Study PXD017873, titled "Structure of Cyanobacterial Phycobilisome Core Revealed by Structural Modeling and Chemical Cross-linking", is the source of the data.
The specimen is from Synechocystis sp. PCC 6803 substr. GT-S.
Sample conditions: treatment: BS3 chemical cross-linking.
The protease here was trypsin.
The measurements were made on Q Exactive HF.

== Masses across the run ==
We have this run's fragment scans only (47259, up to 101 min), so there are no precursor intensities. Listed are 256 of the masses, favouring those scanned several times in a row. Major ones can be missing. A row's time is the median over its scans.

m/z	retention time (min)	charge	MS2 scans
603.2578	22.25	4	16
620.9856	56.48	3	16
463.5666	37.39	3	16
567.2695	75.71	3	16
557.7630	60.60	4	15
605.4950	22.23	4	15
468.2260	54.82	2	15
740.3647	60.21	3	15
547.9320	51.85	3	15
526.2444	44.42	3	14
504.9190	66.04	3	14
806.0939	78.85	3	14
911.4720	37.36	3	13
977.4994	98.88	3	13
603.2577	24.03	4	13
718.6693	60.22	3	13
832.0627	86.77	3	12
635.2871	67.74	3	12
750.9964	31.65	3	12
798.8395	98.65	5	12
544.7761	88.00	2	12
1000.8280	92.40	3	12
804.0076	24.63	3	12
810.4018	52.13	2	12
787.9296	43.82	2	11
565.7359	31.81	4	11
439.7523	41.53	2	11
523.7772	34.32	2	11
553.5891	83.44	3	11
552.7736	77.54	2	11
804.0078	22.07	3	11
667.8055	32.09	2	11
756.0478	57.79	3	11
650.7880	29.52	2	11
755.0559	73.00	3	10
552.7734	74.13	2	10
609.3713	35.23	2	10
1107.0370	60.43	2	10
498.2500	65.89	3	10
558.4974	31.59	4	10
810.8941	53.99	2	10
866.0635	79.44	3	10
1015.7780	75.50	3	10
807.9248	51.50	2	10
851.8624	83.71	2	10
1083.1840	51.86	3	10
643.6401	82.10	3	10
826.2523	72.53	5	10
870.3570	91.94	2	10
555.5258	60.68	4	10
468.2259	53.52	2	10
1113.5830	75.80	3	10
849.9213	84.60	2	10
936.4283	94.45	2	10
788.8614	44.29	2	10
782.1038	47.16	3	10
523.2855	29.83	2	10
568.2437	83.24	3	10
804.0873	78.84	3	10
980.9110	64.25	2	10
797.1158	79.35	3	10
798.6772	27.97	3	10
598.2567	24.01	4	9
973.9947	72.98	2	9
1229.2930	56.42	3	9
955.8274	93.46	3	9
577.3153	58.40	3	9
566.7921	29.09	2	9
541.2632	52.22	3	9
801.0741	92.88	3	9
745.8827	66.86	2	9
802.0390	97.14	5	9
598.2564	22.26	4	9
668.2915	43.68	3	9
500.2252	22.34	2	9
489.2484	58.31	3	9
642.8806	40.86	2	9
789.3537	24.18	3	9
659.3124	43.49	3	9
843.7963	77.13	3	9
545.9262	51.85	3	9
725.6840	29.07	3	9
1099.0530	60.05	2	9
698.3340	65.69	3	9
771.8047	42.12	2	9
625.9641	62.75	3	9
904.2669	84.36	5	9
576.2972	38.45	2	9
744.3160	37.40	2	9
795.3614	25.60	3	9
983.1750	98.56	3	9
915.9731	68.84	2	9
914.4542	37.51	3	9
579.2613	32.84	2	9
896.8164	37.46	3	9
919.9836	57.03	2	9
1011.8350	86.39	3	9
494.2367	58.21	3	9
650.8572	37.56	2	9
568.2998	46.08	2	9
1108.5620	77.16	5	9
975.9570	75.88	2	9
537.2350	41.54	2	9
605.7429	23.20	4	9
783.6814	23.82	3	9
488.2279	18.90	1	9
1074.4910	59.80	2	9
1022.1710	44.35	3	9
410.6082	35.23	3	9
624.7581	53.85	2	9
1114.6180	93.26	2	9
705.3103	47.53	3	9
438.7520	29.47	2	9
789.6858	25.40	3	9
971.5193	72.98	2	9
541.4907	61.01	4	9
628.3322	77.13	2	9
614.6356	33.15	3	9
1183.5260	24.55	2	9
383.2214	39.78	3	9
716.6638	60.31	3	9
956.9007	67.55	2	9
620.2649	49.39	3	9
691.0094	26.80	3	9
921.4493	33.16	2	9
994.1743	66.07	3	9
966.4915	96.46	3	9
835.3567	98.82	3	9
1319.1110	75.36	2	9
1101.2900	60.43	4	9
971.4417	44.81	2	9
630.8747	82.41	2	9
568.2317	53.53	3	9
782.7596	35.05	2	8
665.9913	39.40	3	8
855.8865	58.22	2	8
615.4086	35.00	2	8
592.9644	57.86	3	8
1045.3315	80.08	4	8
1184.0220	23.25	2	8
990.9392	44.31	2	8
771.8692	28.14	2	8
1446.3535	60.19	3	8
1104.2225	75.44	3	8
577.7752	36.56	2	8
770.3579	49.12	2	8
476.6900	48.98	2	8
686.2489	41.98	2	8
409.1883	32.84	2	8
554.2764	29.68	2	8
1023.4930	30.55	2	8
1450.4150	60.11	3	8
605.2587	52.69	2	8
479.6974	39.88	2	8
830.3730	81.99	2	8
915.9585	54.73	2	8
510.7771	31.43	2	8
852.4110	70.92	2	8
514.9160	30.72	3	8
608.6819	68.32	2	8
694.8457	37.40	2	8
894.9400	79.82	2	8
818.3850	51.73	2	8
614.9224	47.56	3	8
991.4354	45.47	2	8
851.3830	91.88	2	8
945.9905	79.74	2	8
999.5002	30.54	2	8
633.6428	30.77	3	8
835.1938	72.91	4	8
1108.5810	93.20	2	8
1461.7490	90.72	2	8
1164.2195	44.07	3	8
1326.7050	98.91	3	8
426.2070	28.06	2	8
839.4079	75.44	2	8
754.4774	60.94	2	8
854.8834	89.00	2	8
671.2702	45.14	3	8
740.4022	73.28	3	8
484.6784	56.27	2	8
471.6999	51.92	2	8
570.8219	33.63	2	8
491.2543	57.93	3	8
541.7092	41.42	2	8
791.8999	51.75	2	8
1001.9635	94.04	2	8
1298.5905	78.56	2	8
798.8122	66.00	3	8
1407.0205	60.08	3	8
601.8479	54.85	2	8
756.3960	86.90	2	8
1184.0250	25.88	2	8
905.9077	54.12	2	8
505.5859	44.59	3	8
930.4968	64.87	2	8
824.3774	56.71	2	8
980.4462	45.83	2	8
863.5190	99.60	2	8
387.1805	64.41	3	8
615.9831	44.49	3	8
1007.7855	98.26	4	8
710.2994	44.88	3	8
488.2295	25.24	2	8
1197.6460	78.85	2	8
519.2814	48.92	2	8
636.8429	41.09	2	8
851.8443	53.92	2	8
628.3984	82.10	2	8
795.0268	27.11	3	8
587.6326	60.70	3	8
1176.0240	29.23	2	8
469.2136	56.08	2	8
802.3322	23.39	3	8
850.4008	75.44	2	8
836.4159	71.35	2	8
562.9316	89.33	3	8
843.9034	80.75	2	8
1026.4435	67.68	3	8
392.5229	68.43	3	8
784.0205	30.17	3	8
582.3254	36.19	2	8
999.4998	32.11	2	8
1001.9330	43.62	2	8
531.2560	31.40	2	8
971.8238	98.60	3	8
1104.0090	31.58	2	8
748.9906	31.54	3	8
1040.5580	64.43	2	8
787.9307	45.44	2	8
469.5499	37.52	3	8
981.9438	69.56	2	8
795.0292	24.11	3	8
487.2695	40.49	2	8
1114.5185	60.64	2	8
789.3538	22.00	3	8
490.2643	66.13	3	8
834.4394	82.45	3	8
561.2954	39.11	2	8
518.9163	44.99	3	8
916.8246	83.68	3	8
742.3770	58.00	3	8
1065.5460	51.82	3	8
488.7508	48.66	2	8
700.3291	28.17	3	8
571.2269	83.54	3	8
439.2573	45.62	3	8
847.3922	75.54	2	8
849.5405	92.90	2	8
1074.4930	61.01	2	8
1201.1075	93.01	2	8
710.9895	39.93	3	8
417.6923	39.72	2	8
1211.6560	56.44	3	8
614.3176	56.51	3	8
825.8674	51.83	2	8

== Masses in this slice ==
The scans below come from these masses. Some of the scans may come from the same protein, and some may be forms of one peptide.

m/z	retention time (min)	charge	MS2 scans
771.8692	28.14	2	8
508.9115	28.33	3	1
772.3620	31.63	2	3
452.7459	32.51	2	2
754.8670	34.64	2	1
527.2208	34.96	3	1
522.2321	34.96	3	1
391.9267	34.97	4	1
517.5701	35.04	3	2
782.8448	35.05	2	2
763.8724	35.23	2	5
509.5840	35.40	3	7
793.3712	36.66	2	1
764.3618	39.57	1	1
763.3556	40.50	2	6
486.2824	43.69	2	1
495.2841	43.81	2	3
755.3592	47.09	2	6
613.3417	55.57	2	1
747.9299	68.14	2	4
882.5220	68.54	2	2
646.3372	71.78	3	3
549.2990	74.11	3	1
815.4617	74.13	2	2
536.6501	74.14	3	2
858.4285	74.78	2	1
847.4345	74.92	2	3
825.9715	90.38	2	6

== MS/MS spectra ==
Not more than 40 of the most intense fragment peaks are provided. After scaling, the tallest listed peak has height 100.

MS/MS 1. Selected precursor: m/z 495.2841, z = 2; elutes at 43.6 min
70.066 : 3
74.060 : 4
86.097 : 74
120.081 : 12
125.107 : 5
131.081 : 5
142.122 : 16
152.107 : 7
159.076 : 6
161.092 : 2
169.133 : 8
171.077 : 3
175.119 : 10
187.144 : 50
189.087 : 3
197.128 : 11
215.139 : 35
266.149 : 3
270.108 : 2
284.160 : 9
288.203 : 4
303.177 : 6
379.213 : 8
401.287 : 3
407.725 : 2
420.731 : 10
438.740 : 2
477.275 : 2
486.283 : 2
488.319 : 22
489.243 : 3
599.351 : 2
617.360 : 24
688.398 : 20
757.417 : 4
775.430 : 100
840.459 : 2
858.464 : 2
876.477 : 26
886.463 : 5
Proposed peptides:
1. LTSAESLLR [confident, 99%]
Protein: Phycobilisome 32.1 kDa linker polypeptide, phycocyanin-associated, rod 2 (cpcC2, P73204)
Identified fragments:
175.12  y1+
288.20  y2+
401.29  y3+
488.32  y4+
617.36  y5+
688.40  y6+
775.43  y7+
876.48  y8+
438.74  y8++
215.14  b2+
599.35  y5-H2O+
757.42  y7-H2O+
379.21  y7-H2O++
858.46  y8-H2O+
197.13  b2-H2O+
284.16  b3-H2O+
187.14  a2+
486.28  p-H2O++
131.08  internal SA-CO
159.08  internal SA
161.09  internal TS-CO
171.08  internal TS-H2O
189.09  internal TS
74.06  immonium T
86.10  immonium L/I

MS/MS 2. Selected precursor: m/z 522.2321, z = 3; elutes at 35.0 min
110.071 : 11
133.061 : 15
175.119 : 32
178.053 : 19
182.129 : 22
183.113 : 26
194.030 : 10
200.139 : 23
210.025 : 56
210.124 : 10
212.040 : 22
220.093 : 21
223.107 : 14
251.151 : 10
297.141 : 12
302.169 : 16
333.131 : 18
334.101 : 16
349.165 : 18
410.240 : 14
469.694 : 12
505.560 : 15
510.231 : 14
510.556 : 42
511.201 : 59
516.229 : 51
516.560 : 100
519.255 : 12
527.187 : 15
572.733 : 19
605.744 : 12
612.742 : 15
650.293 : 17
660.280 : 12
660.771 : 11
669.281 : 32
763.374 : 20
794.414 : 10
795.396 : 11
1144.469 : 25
Proposed peptides:
1. QVLGNDHLMSQER + a calcium ion in place of two protons (+37.947 Da) (site open) [probable, 90%]
Protein: Phycobilisome 32.1 kDa linker polypeptide, phycocyanin-associated, rod 2 (cpcC2, P73204)
Identified fragments:
175.12  y1+
519.26  y4+
650.29  y5+
763.37  y6+
612.74  y10++
669.28  y11++
660.28  y11-H2O++
660.77  y11-NH3++
210.12  b2-H2O+
200.14  a2+
516.23  p-H2O+++
516.56  p-NH3+++
110.07  immonium H

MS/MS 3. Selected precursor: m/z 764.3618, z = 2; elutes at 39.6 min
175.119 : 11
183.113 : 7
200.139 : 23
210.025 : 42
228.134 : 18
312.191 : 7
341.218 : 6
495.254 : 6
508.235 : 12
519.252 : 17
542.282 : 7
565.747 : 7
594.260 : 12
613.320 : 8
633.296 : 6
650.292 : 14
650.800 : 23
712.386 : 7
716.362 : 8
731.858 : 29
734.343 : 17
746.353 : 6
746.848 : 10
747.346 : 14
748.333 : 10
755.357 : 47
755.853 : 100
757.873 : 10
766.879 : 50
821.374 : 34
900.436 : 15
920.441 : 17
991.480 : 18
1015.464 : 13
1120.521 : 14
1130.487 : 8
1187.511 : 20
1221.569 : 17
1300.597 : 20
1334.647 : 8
Against scan 2, this peptide measures about 36.97 Da lighter. Shared peaks include that scan's y1+, y4+ and y5+. Moved by the same mass, divided by the ion's charge: scan 2's y10++ to 594.26, y11++ to 650.80.
Proposed peptides:
1. QVLGN[Deamidated]DHLMSQER [confident, 99%]
Protein: Phycobilisome 32.1 kDa linker polypeptide, phycocyanin-associated, rod 2 (cpcC2, P73204)
Identified fragments:
175.12  y1+
519.25  y4+
650.29  y5+
900.44  y7+
1015.46  y8+
508.24  y8++
1130.49  y9+
565.75  y9++
1187.51  y10+
594.26  y10++
1300.60  y11+
650.80  y11++
228.13  b2+
341.22  b3+
746.35  y6-NH3+
495.25  b5-H2O+
747.35  b7-H2O+
748.33  b7-NH3+
200.14  a2+
755.36  p-H2O++
755.85  p-NH3++

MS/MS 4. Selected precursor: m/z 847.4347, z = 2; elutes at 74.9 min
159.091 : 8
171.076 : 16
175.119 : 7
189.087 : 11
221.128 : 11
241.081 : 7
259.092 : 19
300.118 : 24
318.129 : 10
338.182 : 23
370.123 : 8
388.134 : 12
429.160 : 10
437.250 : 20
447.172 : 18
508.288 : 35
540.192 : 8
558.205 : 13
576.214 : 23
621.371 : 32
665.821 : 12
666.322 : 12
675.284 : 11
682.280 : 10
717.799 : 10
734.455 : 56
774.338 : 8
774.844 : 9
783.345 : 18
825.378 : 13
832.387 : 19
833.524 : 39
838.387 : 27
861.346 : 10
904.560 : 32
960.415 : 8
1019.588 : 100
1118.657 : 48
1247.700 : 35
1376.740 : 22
Proposed peptides:
1. STEEEVDAVILAVYR [confident, 99%]
Protein: Phycobilisome 32.1 kDa linker polypeptide, phycocyanin-associated, rod 2 (cpcC2, P73204)
Identified fragments:
175.12  y1+
338.18  y2+
437.25  y3+
508.29  y4+
621.37  y5+
734.46  y6+
833.52  y7+
904.56  y8+
1019.59  y9+
1118.66  y10+
1247.70  y11+
1376.74  y12+
189.09  b2+
318.13  b3+
447.17  b4+
576.21  b5+
675.28  b6+
861.35  b8+
960.42  b9+
171.08  b2-H2O+
300.12  b3-H2O+
429.16  b4-H2O+
558.21  b5-H2O+
241.08  internal EE-H2O
259.09  internal EE
370.12  internal EEE-H2O
388.13  internal EEE

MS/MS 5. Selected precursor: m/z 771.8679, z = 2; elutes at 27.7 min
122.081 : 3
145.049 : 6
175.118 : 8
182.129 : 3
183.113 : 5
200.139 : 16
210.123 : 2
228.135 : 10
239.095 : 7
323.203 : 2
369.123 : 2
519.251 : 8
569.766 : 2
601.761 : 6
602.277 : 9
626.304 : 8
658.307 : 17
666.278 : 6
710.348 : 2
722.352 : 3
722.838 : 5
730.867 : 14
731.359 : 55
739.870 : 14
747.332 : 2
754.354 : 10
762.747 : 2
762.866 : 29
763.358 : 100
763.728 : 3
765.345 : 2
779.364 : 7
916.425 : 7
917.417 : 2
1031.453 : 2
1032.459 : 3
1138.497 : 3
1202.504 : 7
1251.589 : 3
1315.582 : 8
Relative to scan 3, this peptide measures about 15.01 Da heavier. Recurring here: scan 3's b2+, y1+ and y4+. Shifted by that mass, divided by the ion's charge: scan 3's y10+ to 1202.50, y10++ to 601.76, y11+ to 1315.58, y11++ to 658.31.
Proposed peptides:
1. QVLGNDHLM[Oxidation]SQER [confident, 99%]
Protein: Phycobilisome 32.1 kDa linker polypeptide, phycocyanin-associated, rod 2 (cpcC2, P73204)
Identified fragments:
175.12  y1+
519.25  y4+
666.28  y5+
779.36  y6+
916.43  y7+
1031.45  y8+
1202.50  y10+
601.76  y10++
1315.58  y11+
658.31  y11++
228.14  b2+
569.77  y10-CH4SO++
626.30  y11-CH4SO++
210.12  b2-H2O+
323.20  b3-H2O+
747.33  b7-NH3+
200.14  a2+
739.87  p-CH4SO++
762.87  p-H2O++
763.36  p-NH3++
1032.46  y8+ iso1

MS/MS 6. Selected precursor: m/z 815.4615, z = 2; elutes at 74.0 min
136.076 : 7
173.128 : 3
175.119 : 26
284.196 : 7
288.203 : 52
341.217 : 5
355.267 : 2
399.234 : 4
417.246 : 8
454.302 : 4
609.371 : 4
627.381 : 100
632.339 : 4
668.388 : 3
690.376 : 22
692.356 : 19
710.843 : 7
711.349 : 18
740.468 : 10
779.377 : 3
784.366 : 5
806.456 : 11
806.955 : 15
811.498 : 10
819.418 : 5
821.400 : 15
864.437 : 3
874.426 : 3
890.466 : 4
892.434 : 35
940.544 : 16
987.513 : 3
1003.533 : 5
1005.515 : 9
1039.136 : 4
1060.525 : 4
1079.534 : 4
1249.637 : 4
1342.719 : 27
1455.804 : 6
Proposed peptides:
1. LGIVAVDEAIPLELR with a sodium ion in place of a proton (+21.982 Da); the site is not settled [probable, 90%]
Protein: Phycobilisome 32.1 kDa linker polypeptide, phycocyanin-associated, rod 2 (cpcC2, P73204)
Identified fragments:
175.12  y1+
288.20  y2+
417.25  y3+
627.38  y5+
740.47  y6+
811.50  y7+
940.54  y8+
284.20  b3+
454.30  b5+
690.38  b7+
819.42  b8+
890.47  b9+
1003.53  b10+
1342.72  b13+
1455.80  b14+
399.23  y3-H2O+
609.37  y5-H2O+
1060.53  y9-NH3+
806.46  p-H2O++
806.96  p-NH3++
341.22  internal GIVA

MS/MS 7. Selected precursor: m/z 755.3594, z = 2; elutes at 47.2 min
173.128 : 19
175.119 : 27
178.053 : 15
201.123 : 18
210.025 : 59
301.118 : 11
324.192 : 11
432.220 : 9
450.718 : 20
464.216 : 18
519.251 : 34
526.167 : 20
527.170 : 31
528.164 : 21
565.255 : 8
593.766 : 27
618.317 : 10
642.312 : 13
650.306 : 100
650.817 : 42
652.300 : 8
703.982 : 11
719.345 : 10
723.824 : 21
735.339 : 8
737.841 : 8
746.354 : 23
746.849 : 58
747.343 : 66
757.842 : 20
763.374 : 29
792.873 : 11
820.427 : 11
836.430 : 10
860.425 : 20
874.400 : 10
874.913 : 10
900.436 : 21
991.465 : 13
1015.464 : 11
Compared with scan 3, this peptide measures about 18.00 Da lighter. Recurring here: that scan's y1+, y4+, y7+ and y8+.
Proposed peptides:
1. [Gln->pyro-Glu]-QVLGNDHLMSQER [confident, 99%]
Protein: Phycobilisome 32.1 kDa linker polypeptide, phycocyanin-associated, rod 2 (cpcC2, P73204)
Identified fragments:
175.12  y1+
432.22  y3+
519.25  y4+
763.37  y6+
900.44  y7+
450.72  y7++
1015.46  y8+
565.26  y9++
593.77  y10++
650.31  y11++
324.19  b3+
747.34  b7+
860.43  b8+
991.47  b9+
719.35  a7+
746.35  p-H2O++
746.85  p-NH3++

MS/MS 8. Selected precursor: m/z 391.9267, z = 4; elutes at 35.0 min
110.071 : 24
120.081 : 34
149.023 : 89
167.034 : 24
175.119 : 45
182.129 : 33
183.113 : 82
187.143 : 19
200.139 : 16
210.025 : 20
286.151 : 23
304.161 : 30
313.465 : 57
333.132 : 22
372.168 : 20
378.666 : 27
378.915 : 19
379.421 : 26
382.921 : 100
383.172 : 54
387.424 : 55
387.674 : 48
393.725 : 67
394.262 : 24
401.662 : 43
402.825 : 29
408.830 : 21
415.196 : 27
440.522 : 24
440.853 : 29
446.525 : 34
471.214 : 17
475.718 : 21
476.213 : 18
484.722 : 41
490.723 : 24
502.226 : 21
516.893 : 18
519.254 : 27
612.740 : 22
The same neutral mass as scan 2, at another charge and at about the same time. The peaks in common include scan 2's y1+, y4+ and y10++.
Proposed peptides:
1. QVLGNDHLMSQER + a calcium ion in place of two protons (+37.947 Da) (site open) [probable, 90%]
Protein: Phycobilisome 32.1 kDa linker polypeptide, phycocyanin-associated, rod 2 (cpcC2, P73204)
Identified fragments:
175.12  y1+
304.16  y2+
519.25  y4+
612.74  y10++
408.83  y10+++
446.53  y11+++
401.66  b7++
286.15  y2-H2O+
415.20  y3-NH3+
502.23  y4-NH3+
200.14  a2+
387.42  p-H2O++++
387.67  p-NH3++++
110.07  immonium H

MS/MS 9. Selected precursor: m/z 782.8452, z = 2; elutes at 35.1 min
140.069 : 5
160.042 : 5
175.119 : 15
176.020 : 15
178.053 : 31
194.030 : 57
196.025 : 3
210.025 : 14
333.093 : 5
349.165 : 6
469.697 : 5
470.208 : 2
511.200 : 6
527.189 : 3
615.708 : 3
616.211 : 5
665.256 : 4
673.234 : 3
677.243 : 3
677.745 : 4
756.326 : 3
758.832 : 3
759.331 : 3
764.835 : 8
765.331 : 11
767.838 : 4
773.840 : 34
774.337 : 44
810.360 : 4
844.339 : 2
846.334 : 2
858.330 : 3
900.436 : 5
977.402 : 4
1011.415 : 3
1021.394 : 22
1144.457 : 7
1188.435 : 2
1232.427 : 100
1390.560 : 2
Proposed peptides: no confident match

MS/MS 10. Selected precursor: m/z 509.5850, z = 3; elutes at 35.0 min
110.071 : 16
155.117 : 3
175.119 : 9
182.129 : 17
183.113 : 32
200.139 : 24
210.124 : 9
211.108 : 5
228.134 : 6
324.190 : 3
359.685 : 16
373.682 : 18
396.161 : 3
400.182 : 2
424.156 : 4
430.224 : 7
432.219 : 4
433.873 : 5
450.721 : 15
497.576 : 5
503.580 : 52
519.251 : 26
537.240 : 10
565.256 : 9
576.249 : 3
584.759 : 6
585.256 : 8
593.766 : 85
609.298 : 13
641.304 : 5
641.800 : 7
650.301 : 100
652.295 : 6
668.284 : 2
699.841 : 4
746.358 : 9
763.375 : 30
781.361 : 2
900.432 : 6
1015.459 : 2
Against scan 3, this peptide measures about 0.98 Da lighter. The peaks in common include that scan's b2+, y1+, y4+, y7+ and y8+. Moved by the same mass, divided by the ion's charge: scan 3's y9++ to 565.26, y10++ to 593.77.
Proposed peptides:
1. QVLGNDHLMSQER [confident, 99%]
Protein: Phycobilisome 32.1 kDa linker polypeptide, phycocyanin-associated, rod 2 (cpcC2, P73204)
Identified fragments:
175.12  y1+
432.22  y3+
519.25  y4+
763.38  y6+
900.43  y7+
450.72  y7++
1015.46  y8+
565.26  y9++
593.77  y10++
433.87  y11+++
699.84  y12++
228.13  b2+
584.76  y10-H2O++
585.26  y10-NH3++
641.30  y11-H2O++
641.80  y11-NH3++
210.12  b2-H2O+
211.11  b2-NH3+
324.19  b3-NH3+
609.30  b6-H2O+
746.36  b7-H2O+
373.68  b7-H2O++
430.22  b8-H2O++
200.14  a2+
503.58  p-H2O+++
400.18  internal LGND
424.16  internal GNDH
110.07  immonium H

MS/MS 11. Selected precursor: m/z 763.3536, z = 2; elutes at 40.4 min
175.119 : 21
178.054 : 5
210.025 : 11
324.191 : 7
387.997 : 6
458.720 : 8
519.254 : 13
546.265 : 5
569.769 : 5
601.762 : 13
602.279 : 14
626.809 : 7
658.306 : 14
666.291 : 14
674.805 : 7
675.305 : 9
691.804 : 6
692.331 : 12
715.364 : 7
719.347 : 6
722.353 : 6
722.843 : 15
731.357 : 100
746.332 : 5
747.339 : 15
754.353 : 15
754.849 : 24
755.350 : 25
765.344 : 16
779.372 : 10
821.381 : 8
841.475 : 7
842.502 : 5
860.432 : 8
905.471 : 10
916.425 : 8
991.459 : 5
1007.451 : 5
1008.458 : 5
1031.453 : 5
Against scan 7, the neutral mass is about 15.99 Da heavier. The peaks in common include that scan's b3+, b7+, b8+, y1+ and y4+. Shifted by that mass, divided by the ion's charge: scan 7's b9+ to 1007.45, y6+ to 779.37, y7+ to 916.43, y7++ to 458.72, y8+ to 1031.45.
Proposed peptides:
1. [Gln->pyro-Glu]-QVLGNDHLM[Oxidation]SQER [confident, 99%]
Protein: Phycobilisome 32.1 kDa linker polypeptide, phycocyanin-associated, rod 2 (cpcC2, P73204)
Identified fragments:
175.12  y1+
519.25  y4+
666.29  y5+
779.37  y6+
916.43  y7+
458.72  y7++
1031.45  y8+
601.76  y10++
658.31  y11++
324.19  b3+
747.34  b7+
860.43  b8+
1007.45  b9+
569.77  y10-CH4SO++
719.35  a7+
731.36  p-CH4SO++
754.35  p-H2O++
754.85  p-NH3++
755.35  p-NH3++ iso1
1008.46  b9+ iso1

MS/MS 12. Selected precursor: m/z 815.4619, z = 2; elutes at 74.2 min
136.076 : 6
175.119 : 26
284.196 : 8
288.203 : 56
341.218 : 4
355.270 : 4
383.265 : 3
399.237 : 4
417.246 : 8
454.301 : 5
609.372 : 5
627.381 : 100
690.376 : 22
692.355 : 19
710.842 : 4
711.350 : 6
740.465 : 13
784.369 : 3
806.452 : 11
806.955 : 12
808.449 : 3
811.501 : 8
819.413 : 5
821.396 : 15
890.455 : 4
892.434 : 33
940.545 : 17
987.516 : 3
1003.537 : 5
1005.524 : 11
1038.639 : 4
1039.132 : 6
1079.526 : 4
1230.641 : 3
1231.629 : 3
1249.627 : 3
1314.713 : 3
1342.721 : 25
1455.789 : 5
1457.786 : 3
Same precursor as scan 6 and at about the same time. Recurring here: that scan's b14+, y1+, y2+, y3+, y5+, y6+, y7+ and y8+.
Proposed peptides:
1. LGIVAVDEAIPLELR and a sodium ion in place of a proton (+21.982 Da), position not fixed by the fragments [probable, 90%]
Protein: Phycobilisome 32.1 kDa linker polypeptide, phycocyanin-associated, rod 2 (cpcC2, P73204)
Identified fragments:
175.12  y1+
288.20  y2+
417.25  y3+
627.38  y5+
740.47  y6+
811.50  y7+
940.55  y8+
284.20  b3+
383.27  b4+
454.30  b5+
690.38  b7+
819.41  b8+
890.46  b9+
1003.54  b10+
1342.72  b13+
1455.79  b14+
399.24  y3-H2O+
609.37  y5-H2O+
1230.64  y11-NH3+
355.27  a4+
806.45  p-H2O++
806.96  p-NH3++
341.22  internal GIVA

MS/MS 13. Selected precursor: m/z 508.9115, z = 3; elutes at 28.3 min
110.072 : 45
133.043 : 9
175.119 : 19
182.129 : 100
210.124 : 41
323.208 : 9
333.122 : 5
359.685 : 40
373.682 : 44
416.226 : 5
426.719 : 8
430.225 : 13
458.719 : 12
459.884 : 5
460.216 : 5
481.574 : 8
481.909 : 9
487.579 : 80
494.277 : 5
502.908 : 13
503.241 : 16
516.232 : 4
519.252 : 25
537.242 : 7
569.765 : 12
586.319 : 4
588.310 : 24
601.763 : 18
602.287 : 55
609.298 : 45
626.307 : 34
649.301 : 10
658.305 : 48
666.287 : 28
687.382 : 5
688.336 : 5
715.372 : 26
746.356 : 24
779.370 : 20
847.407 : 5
Proposed peptides: unknown

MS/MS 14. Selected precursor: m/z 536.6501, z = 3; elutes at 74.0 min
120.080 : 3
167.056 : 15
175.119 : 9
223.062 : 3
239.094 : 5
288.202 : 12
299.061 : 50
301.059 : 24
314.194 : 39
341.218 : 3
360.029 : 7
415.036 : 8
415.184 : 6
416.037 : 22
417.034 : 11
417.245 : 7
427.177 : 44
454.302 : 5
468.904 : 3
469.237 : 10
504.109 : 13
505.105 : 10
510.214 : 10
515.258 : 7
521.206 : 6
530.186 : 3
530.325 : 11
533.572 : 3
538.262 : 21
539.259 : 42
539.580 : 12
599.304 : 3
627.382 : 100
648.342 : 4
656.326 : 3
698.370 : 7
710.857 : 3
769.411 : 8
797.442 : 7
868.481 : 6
Compared with scan 6, the neutral mass is about 21.98 Da lighter. Recurring here: that scan's b5+, y1+, y2+, y3+ and y5+. Shifted by that mass: scan 6's b8+ to 797.44, b9+ to 868.48.
Proposed peptides:
1. LGIVAVDEAIPLELR [confident, 99%]
Protein: Phycobilisome 32.1 kDa linker polypeptide, phycocyanin-associated, rod 2 (cpcC2, P73204)
Identified fragments:
175.12  y1+
288.20  y2+
417.25  y3+
530.33  y4+
627.38  y5+
314.19  y5++
454.30  b5+
797.44  b8+
868.48  b9+
341.22  internal GIVA
415.18  internal AVDE

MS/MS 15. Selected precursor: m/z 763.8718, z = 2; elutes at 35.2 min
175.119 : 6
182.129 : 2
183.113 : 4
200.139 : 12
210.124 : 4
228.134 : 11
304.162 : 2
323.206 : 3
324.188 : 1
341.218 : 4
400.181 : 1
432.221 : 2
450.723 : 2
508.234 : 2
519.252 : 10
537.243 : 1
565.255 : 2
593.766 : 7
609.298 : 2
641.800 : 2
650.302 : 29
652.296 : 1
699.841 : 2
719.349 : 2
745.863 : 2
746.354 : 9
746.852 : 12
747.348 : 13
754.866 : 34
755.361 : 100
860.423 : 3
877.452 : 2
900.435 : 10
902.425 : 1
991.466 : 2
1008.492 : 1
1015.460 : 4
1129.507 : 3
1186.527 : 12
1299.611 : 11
The same neutral mass as scan 10, in a different charge state and at about the same time. The peaks in common include scan 10's y3+, y4+, y7+, y7++, y8+, y9++, y10++ and y12++.
Proposed peptides:
1. QVLGNDHLMSQER [confident, 99%]
Protein: Phycobilisome 32.1 kDa linker polypeptide, phycocyanin-associated, rod 2 (cpcC2, P73204)
Identified fragments:
175.12  y1+
304.16  y2+
432.22  y3+
519.25  y4+
900.44  y7+
450.72  y7++
1015.46  y8+
508.23  y8++
1129.51  y9+
565.26  y9++
1186.53  y10+
593.77  y10++
1299.61  y11+
699.84  y12++
228.13  b2+
341.22  b3+
877.45  b8+
1008.49  b9+
641.80  y11-NH3++
210.12  b2-H2O+
323.21  b3-H2O+
324.19  b3-NH3+
609.30  b6-H2O+
746.35  b7-H2O+
747.35  b7-NH3+
860.42  b8-NH3+
991.47  b9-NH3+
200.14  a2+
754.87  p-H2O++
755.36  p-NH3++
400.18  internal LGND

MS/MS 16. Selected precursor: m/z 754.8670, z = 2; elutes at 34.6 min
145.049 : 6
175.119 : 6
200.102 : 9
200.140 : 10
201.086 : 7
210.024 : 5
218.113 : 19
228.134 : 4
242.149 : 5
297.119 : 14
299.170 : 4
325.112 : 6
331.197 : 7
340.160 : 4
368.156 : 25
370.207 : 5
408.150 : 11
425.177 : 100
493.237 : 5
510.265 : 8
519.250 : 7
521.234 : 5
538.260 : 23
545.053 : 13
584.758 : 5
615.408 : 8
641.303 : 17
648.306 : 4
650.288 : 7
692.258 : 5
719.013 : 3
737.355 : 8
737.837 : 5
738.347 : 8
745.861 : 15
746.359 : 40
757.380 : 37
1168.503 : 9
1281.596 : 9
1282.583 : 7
Against scan 15, this peptide measures about 18.01 Da lighter. Recurring here: scan 15's b2+, y1+ and y4+. Moved by the same mass, divided by the ion's charge: scan 15's y10+ to 1168.50, y10++ to 584.76, y11+ to 1281.60.
Proposed peptides:
1. QVLGND[Dehydrated]HLMSQER [probable, 85%]
Protein: Phycobilisome 32.1 kDa linker polypeptide, phycocyanin-associated, rod 2 (cpcC2, P73204)
Identified fragments:
175.12  y1+
519.25  y4+
650.29  y5+
1168.50  y10+
584.76  y10++
1281.60  y11+
641.30  y11++
228.13  b2+
746.36  b7+
200.14  a2+
745.86  p-H2O++

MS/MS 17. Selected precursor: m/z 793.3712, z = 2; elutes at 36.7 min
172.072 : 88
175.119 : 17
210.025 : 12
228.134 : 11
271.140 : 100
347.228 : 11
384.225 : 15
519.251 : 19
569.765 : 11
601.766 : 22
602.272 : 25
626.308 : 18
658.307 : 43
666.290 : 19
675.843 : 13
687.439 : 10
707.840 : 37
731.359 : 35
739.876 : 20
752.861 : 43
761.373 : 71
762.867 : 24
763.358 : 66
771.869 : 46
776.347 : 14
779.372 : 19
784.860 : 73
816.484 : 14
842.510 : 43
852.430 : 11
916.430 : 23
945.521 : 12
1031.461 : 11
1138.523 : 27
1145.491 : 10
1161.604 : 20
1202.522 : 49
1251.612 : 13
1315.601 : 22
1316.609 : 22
Against scan 5, the neutral mass is about 43.01 Da heavier. Shared peaks include that scan's y5+, y6+, y7+, y8+, y10+, y10++, y11+ and y11++. Moved by the same mass: that scan's b2+ to 271.14.
Proposed peptides:
1. [Carbamyl]-QVLGNDHLM[Oxidation]SQER [probable, 90%]
Protein: Phycobilisome 32.1 kDa linker polypeptide, phycocyanin-associated, rod 2 (cpcC2, P73204)
Identified fragments:
175.12  y1+
519.25  y4+
666.29  y5+
779.37  y6+
916.43  y7+
1031.46  y8+
1145.49  y9+
1202.52  y10+
601.77  y10++
1315.60  y11+
658.31  y11++
707.84  y12++
172.07  b1+
271.14  b2+
384.23  b3+
852.43  y7-CH4SO+
1138.52  y10-CH4SO+
569.77  y10-CH4SO++
1251.61  y11-CH4SO+
626.31  y11-CH4SO++
675.84  y12-CH4SO++
761.37  p-CH4SO++
784.86  p-NH3++
602.27  y10++ iso1
1316.61  y11+ iso1

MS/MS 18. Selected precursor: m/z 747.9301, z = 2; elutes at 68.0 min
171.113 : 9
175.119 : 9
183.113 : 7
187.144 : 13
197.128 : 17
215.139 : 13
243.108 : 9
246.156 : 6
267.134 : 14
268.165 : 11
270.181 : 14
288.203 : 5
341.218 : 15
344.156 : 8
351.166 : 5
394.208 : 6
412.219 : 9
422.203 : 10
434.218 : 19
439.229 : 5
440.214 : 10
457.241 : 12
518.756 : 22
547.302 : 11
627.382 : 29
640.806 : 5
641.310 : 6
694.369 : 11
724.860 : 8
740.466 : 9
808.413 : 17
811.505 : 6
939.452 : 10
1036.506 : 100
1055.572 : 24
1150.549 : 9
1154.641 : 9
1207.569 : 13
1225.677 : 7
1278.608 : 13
Relative to scan 14, this peptide measures about 113.08 Da lighter. Recurring here: that scan's y1+, y2+ and y5+. Moved by the same mass: scan 14's b5+ to 341.22 (b4+ here).
Proposed peptides:
1. GIVAVDEAIPLELR [confident, 99%]
Protein: Phycobilisome 32.1 kDa linker polypeptide, phycocyanin-associated, rod 2 (cpcC2, P73204)
Identified fragments:
175.12  y1+
288.20  y2+
627.38  y5+
740.47  y6+
811.51  y7+
1055.57  y9+
1154.64  y10+
1225.68  y11+
171.11  b2+
270.18  b3+
341.22  b4+

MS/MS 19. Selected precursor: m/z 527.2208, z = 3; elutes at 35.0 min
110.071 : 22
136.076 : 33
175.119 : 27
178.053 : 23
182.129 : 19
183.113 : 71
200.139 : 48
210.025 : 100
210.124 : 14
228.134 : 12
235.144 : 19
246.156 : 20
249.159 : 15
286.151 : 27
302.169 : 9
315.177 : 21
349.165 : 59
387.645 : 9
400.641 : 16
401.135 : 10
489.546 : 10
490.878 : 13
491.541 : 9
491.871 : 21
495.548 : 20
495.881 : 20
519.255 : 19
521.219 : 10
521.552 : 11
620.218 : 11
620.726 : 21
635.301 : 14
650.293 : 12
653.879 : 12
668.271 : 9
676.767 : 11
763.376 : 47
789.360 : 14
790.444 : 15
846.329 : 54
Compared with scan 10, this peptide measures about 52.91 Da heavier. Recurring here: scan 10's b2+, y1+, y4+ and y6+. Shifted by that mass, divided by the ion's charge: scan 10's y10++ to 620.22.
Proposed peptides:
1. QVLGNDHLMSQER with an iron(III) ion in place of three protons (+52.911 Da); the site is not settled [probable, 90%]
Protein: Phycobilisome 32.1 kDa linker polypeptide, phycocyanin-associated, rod 2 (cpcC2, P73204)
Identified fragments:
175.12  y1+
519.26  y4+
650.29  y5+
763.38  y6+
620.22  y10++
676.77  y11++
228.13  b2+
286.15  y2-H2O+
210.12  b2-H2O+
200.14  a2+
521.22  p-H2O+++
521.55  p-NH3+++
110.07  immonium H

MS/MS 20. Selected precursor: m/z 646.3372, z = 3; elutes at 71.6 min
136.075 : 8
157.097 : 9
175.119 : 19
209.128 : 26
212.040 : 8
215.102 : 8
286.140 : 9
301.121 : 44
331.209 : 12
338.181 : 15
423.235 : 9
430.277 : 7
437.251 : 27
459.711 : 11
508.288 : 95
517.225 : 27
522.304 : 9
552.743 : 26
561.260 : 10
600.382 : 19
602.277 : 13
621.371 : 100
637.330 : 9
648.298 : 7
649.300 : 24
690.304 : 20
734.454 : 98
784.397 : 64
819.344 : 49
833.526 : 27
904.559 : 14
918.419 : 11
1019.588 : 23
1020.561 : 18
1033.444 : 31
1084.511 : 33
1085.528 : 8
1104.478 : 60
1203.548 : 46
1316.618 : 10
Compared with scan 4, this peptide measures about 243.13 Da heavier. Shared peaks include that scan's y2+, y3+, y4+, y5+, y6+, y7+, y8+ and y9+. Shifted by that mass: that scan's b3+ to 561.26 (b5+ here), b4+ to 690.30 (b6+ here), b5+ to 819.34 (b7+ here), b6+ to 918.42 (b8+ here), b8+ to 1104.48 (b10+ here).
Proposed peptides:
1. SRSTEEEVDAVILAVYR [confident, 99%]
Protein: Phycobilisome 32.1 kDa linker polypeptide, phycocyanin-associated, rod 2 (cpcC2, P73204)
Identified fragments:
175.12  y1+
338.18  y2+
437.25  y3+
508.29  y4+
621.37  y5+
734.45  y6+
833.53  y7+
904.56  y8+
1019.59  y9+
561.26  b5+
690.30  b6+
819.34  b7+
918.42  b8+
459.71  b8++
1033.44  b9+
517.23  b9++
1104.48  b10+
552.74  b10++
1203.55  b11+
602.28  b11++
215.10  internal VD
286.14  internal VDA
136.08  immonium Y

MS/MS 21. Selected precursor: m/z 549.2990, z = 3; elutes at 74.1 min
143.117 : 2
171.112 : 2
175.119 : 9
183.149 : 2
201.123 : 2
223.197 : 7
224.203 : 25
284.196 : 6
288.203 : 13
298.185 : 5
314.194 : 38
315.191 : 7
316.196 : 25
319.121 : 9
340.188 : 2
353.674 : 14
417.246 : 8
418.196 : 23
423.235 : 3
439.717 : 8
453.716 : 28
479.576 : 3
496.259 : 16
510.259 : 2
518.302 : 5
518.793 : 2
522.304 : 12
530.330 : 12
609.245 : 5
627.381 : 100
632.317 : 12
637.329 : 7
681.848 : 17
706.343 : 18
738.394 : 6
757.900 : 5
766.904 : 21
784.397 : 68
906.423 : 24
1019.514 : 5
Against scan 14, the neutral mass is about 37.95 Da heavier. The peaks in common include scan 14's y1+, y2+, y3+, y4+, y5+ and y5++. Shifted by that mass: that scan's b9+ to 906.42.
Proposed peptides:
1. LGIVAVDEAIPLELR with a calcium ion in place of two protons (+37.947 Da) (unlocalised) [probable, 90%]
Protein: Phycobilisome 32.1 kDa linker polypeptide, phycocyanin-associated, rod 2 (cpcC2, P73204)
Identified fragments:
175.12  y1+
288.20  y2+
417.25  y3+
530.33  y4+
627.38  y5+
314.19  y5++
632.32  y11++
681.85  y12++
738.39  y13++
766.90  y14++
171.11  b2+
284.20  b3+
706.34  b7+
906.42  b9+
1019.51  b10+
757.90  y14-H2O++
143.12  a2+
340.19  internal PLE

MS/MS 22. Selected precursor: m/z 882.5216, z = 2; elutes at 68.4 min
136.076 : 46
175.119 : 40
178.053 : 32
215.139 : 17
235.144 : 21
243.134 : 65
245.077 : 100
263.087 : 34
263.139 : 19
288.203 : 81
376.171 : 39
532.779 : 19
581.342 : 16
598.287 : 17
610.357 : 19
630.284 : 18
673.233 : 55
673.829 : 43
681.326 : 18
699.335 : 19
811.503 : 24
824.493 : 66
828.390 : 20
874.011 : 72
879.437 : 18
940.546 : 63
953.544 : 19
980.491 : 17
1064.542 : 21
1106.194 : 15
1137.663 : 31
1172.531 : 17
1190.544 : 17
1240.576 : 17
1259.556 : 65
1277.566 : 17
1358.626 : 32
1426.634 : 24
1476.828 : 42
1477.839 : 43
Compared with scan 14, the neutral mass is about 156.10 Da heavier. Recurring here: that scan's y1+ and y2+. Moved by the same mass: that scan's b8+ to 953.54 (b9+ here).
Proposed peptides:
1. RLGIVAVDEAIPLELR [probable, 85%]
Protein: Phycobilisome 32.1 kDa linker polypeptide, phycocyanin-associated, rod 2 (cpcC2, P73204)
Identified fragments:
175.12  y1+
288.20  y2+
811.50  y7+
940.55  y8+
824.49  b8+
953.54  b9+
1137.66  b11+
1476.83  b14+
610.36  y5-NH3+
874.01  p-NH3++
1477.84  b14+ iso1

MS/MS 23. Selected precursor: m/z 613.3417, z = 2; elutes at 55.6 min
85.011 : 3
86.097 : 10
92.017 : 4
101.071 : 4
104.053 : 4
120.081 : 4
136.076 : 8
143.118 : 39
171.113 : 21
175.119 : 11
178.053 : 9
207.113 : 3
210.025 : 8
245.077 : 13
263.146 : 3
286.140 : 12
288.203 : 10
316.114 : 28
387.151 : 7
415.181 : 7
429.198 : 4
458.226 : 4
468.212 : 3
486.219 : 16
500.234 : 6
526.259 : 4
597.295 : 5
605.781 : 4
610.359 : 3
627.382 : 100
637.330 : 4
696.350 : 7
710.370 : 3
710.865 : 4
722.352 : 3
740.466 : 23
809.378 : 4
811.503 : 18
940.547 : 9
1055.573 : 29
Compared with scan 18, this peptide measures about 269.18 Da lighter. Shared peaks include that scan's y1+, y2+, y5+, y6+, y7+ and y9+.
Proposed peptides:
1. AVDEAIPLELR [confident, 99%]
Protein: Phycobilisome 32.1 kDa linker polypeptide, phycocyanin-associated, rod 2 (cpcC2, P73204)
Identified fragments:
175.12  y1+
288.20  y2+
627.38  y5+
740.47  y6+
811.50  y7+
940.55  y8+
1055.57  y9+
171.11  b2+
286.14  b3+
415.18  b4+
486.22  b5+
696.35  b7+
610.36  y5-NH3+
468.21  b5-H2O+
143.12  a2+
458.23  a5+
245.08  internal DE
316.11  internal DEA
429.20  internal DEAI
86.10  immonium L/I

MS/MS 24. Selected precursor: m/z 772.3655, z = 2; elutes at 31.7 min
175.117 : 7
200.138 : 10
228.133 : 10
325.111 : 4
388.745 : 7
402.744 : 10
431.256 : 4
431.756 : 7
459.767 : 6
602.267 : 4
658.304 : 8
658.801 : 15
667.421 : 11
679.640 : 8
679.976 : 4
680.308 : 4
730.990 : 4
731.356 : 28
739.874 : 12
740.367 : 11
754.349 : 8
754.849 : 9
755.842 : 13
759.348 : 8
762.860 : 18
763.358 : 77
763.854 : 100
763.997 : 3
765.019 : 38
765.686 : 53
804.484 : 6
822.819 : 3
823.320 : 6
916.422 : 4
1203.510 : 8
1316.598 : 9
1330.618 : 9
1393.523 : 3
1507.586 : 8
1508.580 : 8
Proposed peptides: not identified

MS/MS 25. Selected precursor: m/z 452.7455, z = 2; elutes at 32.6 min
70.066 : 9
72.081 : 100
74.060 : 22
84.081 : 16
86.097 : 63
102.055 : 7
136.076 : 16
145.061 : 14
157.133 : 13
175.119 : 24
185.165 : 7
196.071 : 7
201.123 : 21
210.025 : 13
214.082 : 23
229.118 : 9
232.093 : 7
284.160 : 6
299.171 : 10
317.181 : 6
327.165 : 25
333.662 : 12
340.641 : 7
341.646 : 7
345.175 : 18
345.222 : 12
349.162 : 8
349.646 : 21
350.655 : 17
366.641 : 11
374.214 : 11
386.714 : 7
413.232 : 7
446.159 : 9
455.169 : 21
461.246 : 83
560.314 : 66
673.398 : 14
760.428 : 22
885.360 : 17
Proposed peptides:
1. [Carbamyl]-TSLVSAQR [probable, 85%]
Protein: Phycobilisome 32.1 kDa linker polypeptide, phycocyanin-associated, rod 2 (cpcC2, P73204)
Identified fragments:
175.12  y1+
374.21  y3+
461.25  y4+
560.31  y5+
673.40  y6+
760.43  y7+
145.06  b1+
232.09  b2+
345.18  b3+
214.08  b2-H2O+
327.17  b3-H2O+
317.18  a3+
201.12  internal SL
72.08  immonium V
74.06  immonium T
86.10  immonium L/I

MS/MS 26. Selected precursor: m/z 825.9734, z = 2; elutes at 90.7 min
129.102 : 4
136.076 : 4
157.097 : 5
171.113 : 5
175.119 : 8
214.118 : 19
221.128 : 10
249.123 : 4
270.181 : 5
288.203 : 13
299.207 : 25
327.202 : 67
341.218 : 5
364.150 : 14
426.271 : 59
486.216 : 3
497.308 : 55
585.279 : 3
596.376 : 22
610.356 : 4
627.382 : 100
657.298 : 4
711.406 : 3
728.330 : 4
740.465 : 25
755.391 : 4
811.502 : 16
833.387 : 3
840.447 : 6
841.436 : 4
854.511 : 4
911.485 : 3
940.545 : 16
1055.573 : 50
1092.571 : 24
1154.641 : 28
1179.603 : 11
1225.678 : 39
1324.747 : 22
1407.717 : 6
Compared with scan 14, the neutral mass is about 43.00 Da heavier. The peaks in common include that scan's y1+, y2+ and y5+. Moved by the same mass: that scan's b5+ to 497.31, b8+ to 840.45, b9+ to 911.49.
Proposed peptides:
1. [Carbamyl]-LGIVAVDEAIPLELR [probable, 90%]
Protein: Phycobilisome 32.1 kDa linker polypeptide, phycocyanin-associated, rod 2 (cpcC2, P73204)
Identified fragments:
175.12  y1+
288.20  y2+
627.38  y5+
740.47  y6+
811.50  y7+
940.55  y8+
1055.57  y9+
1154.64  y10+
1225.68  y11+
1324.75  y12+
157.10  b1+
214.12  b2+
327.20  b3+
426.27  b4+
497.31  b5+
596.38  b6+
711.41  b7+
840.45  b8+
911.49  b9+
610.36  y5-NH3+
129.10  a1+
299.21  a3+
171.11  internal GI
270.18  internal GIV
341.22  internal GIVA

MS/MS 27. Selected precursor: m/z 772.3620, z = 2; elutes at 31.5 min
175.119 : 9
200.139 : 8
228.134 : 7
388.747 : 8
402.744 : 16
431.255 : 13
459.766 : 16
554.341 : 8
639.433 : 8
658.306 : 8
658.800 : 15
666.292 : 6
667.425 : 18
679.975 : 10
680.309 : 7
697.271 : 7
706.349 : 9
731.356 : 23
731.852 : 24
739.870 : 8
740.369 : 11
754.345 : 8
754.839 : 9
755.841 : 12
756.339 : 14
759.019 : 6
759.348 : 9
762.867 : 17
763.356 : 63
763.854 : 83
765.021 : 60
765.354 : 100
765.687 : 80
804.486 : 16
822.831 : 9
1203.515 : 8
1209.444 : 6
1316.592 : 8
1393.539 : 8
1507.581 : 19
Proposed peptides:
1. QVLGN[Deamidated]DHLM[Oxidation]SQER [possible, 40%]
Protein: Phycobilisome 32.1 kDa linker polypeptide, phycocyanin-associated, rod 2 (cpcC2, P73204), if the peptide is right
Identified fragments:
175.12  y1+
666.29  y5+
1203.52  y10+
1316.59  y11+
658.80  y11++
228.13  b2+
765.35  b7+
200.14  a2+
740.37  p-CH4SO++
763.36  p-H2O++
763.85  p-NH3++

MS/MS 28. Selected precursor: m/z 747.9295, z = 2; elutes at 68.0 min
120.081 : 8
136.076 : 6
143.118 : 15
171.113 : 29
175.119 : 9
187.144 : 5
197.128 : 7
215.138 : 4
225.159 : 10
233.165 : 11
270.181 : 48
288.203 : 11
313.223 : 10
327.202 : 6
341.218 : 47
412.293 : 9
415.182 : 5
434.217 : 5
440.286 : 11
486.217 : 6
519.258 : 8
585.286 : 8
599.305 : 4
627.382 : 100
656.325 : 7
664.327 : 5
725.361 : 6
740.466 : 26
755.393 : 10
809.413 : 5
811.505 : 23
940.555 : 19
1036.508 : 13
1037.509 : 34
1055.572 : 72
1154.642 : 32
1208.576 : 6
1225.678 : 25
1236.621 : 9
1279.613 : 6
Same precursor as scan 18 and at about the same time. Shared peaks include that scan's y1+, y2+, y5+, y6+, y7+, y9+, y10+ and y11+.
Proposed peptides:
1. GIVAVDEAIPLELR [confident, 99%]
Protein: Phycobilisome 32.1 kDa linker polypeptide, phycocyanin-associated, rod 2 (cpcC2, P73204)
Identified fragments:
175.12  y1+
288.20  y2+
627.38  y5+
740.47  y6+
811.51  y7+
1055.57  y9+
1154.64  y10+
1225.68  y11+
171.11  b2+
270.18  b3+
341.22  b4+
440.29  b5+
755.39  b8+
143.12  a2+
313.22  a4+
412.29  a5+
415.18  internal AVDE

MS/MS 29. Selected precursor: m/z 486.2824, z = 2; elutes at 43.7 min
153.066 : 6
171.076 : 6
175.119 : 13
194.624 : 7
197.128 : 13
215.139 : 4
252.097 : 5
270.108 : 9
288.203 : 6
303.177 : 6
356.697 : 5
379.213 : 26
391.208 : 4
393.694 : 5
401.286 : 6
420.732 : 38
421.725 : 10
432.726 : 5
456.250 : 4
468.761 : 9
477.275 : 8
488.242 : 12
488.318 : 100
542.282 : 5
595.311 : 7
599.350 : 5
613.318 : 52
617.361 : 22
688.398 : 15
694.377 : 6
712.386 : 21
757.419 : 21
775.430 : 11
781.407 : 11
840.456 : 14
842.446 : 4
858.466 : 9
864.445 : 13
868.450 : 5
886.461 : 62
Compared with scan 1, this peptide measures about 18.00 Da lighter. The peaks in common include scan 1's b2+, y1+, y2+, y3+, y4+, y5+ and y6+. Shifted by that mass: that scan's y7+ to 757.42, y8+ to 858.47.
Proposed peptides:
1. LTS[Dehydrated]AESLLR [likely, 65%]
2. LT[Dehydrated]SAESLLR [unlikely, 20%]
The peaks do not settle the modification site.
Protein: Phycobilisome 32.1 kDa linker polypeptide, phycocyanin-associated, rod 2 (cpcC2, P73204)
Identified fragments (best match):
175.12  y1+
288.20  y2+
401.29  y3+
488.32  y4+
617.36  y5+
688.40  y6+
757.42  y7+
379.21  y7++
858.47  y8+
215.14  b2+
599.35  y5-H2O+
840.46  y8-H2O+
420.73  y8-H2O++
197.13  b2-H2O+
477.28  p-H2O++
153.07  internal TS[Dehydrated]-H2O
171.08  internal TS[Dehydrated]
252.10  internal S[Dehydrated]AE-H2O
270.11  internal S[Dehydrated]AE

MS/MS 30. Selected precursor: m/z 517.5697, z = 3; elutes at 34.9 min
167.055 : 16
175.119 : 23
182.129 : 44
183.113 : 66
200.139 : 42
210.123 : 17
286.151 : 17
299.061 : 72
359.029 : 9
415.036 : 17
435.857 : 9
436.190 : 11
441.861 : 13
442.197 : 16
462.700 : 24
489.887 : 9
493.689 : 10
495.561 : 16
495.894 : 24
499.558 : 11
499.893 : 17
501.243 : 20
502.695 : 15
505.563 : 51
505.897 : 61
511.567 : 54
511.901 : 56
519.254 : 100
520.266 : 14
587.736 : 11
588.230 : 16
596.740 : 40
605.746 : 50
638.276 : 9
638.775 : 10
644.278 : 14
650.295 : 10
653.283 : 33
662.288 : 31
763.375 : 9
Proposed peptides: no peptide assigned

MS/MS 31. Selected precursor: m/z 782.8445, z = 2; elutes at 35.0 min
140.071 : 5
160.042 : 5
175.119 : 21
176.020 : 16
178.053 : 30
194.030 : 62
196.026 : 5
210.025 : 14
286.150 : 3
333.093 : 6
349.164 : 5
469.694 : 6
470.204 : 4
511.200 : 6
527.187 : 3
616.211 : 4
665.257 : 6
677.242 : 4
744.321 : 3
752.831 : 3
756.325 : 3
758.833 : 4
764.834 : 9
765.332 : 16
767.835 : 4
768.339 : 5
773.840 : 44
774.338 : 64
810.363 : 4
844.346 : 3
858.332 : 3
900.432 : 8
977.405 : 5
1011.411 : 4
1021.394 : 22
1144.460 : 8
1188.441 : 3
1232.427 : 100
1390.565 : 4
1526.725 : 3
Proposed peptides: no confident match

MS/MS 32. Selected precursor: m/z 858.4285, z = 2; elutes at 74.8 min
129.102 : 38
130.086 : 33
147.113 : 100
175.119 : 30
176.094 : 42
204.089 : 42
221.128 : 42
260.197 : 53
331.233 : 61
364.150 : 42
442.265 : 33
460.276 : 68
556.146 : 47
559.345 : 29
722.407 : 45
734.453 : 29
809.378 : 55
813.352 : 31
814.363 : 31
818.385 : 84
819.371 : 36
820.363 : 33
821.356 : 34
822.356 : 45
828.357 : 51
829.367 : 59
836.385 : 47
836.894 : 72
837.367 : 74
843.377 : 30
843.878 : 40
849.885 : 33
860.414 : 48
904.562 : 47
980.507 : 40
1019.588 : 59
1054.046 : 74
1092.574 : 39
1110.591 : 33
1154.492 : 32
Proposed peptides:
1. STEEEVDAVILAVYR with a sodium ion in place of a proton (+21.982 Da) (unlocalised) [possible, 40%]
Protein: Phycobilisome 32.1 kDa linker polypeptide, phycocyanin-associated, rod 2 (cpcC2, P73204), if the peptide is right
Identified fragments:
175.12  y1+
734.45  y6+
904.56  y8+
1019.59  y9+

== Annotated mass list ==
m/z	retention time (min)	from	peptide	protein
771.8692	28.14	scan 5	QVLGNDHLM[Oxidation]SQER	cpcC2
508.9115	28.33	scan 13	unknown	-
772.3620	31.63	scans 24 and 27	QVLGN[Deamidated]DHLM[Oxidation]SQER (only a guess)	cpcC2, if the peptide is right
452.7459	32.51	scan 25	[Carbamyl]-TSLVSAQR	cpcC2
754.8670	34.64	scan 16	QVLGND[Dehydrated]HLMSQER	cpcC2
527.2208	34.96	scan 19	QVLGNDHLMSQER plus an iron(III) ion in place of three protons (+52.911 Da), site not determined	cpcC2
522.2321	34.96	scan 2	QVLGNDHLMSQER with a calcium ion in place of two protons (+37.947 Da); the site is not settled	cpcC2
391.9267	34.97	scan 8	QVLGNDHLMSQER plus a calcium ion in place of two protons (+37.947 Da), site not determined	cpcC2
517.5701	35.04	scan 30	unknown	-
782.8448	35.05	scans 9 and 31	unknown	-
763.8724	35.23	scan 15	QVLGNDHLMSQER	cpcC2
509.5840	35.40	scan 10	QVLGNDHLMSQER	cpcC2
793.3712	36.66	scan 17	[Carbamyl]-QVLGNDHLM[Oxidation]SQER	cpcC2
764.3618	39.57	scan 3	QVLGN[Deamidated]DHLMSQER	cpcC2
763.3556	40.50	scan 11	[Gln->pyro-Glu]-QVLGNDHLM[Oxidation]SQER	cpcC2
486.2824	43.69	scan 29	LTS[Dehydrated]AESLLR (site uncertain)	cpcC2
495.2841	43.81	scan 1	LTSAESLLR	cpcC2
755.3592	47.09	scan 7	[Gln->pyro-Glu]-QVLGNDHLMSQER	cpcC2
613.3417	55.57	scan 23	AVDEAIPLELR	cpcC2
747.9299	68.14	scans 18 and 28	GIVAVDEAIPLELR	cpcC2
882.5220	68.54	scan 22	RLGIVAVDEAIPLELR	cpcC2
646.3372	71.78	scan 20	SRSTEEEVDAVILAVYR	cpcC2
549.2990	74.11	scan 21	LGIVAVDEAIPLELR, carrying a calcium ion in place of two protons (+37.947 Da) at an undetermined site	cpcC2
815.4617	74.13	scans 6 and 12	LGIVAVDEAIPLELR and a sodium ion in place of a proton (+21.982 Da), position not fixed by the fragments	cpcC2
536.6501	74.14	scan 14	LGIVAVDEAIPLELR	cpcC2
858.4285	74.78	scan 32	STEEEVDAVILAVYR plus a sodium ion in place of a proton (+21.982 Da), site not determined (only a guess)	cpcC2, if the peptide is right
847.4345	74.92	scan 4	STEEEVDAVILAVYR	cpcC2
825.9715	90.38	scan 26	[Carbamyl]-LGIVAVDEAIPLELR	cpcC2

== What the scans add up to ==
- Scans 1, 2, 3, 4, 5, 6, 7, 8, 10, 11, 12, 14, 15, 16, 17, 18, 19, 20, 21, 22, 23, 25, 26, 28 and 29: 9 peptides of Phycobilisome 32.1 kDa linker polypeptide, phycocyanin-associated, rod 2 (cpcC2, P73204). These scans cover residues 2-63 of its 273 residues. Scans 27 and 32 may belong here too.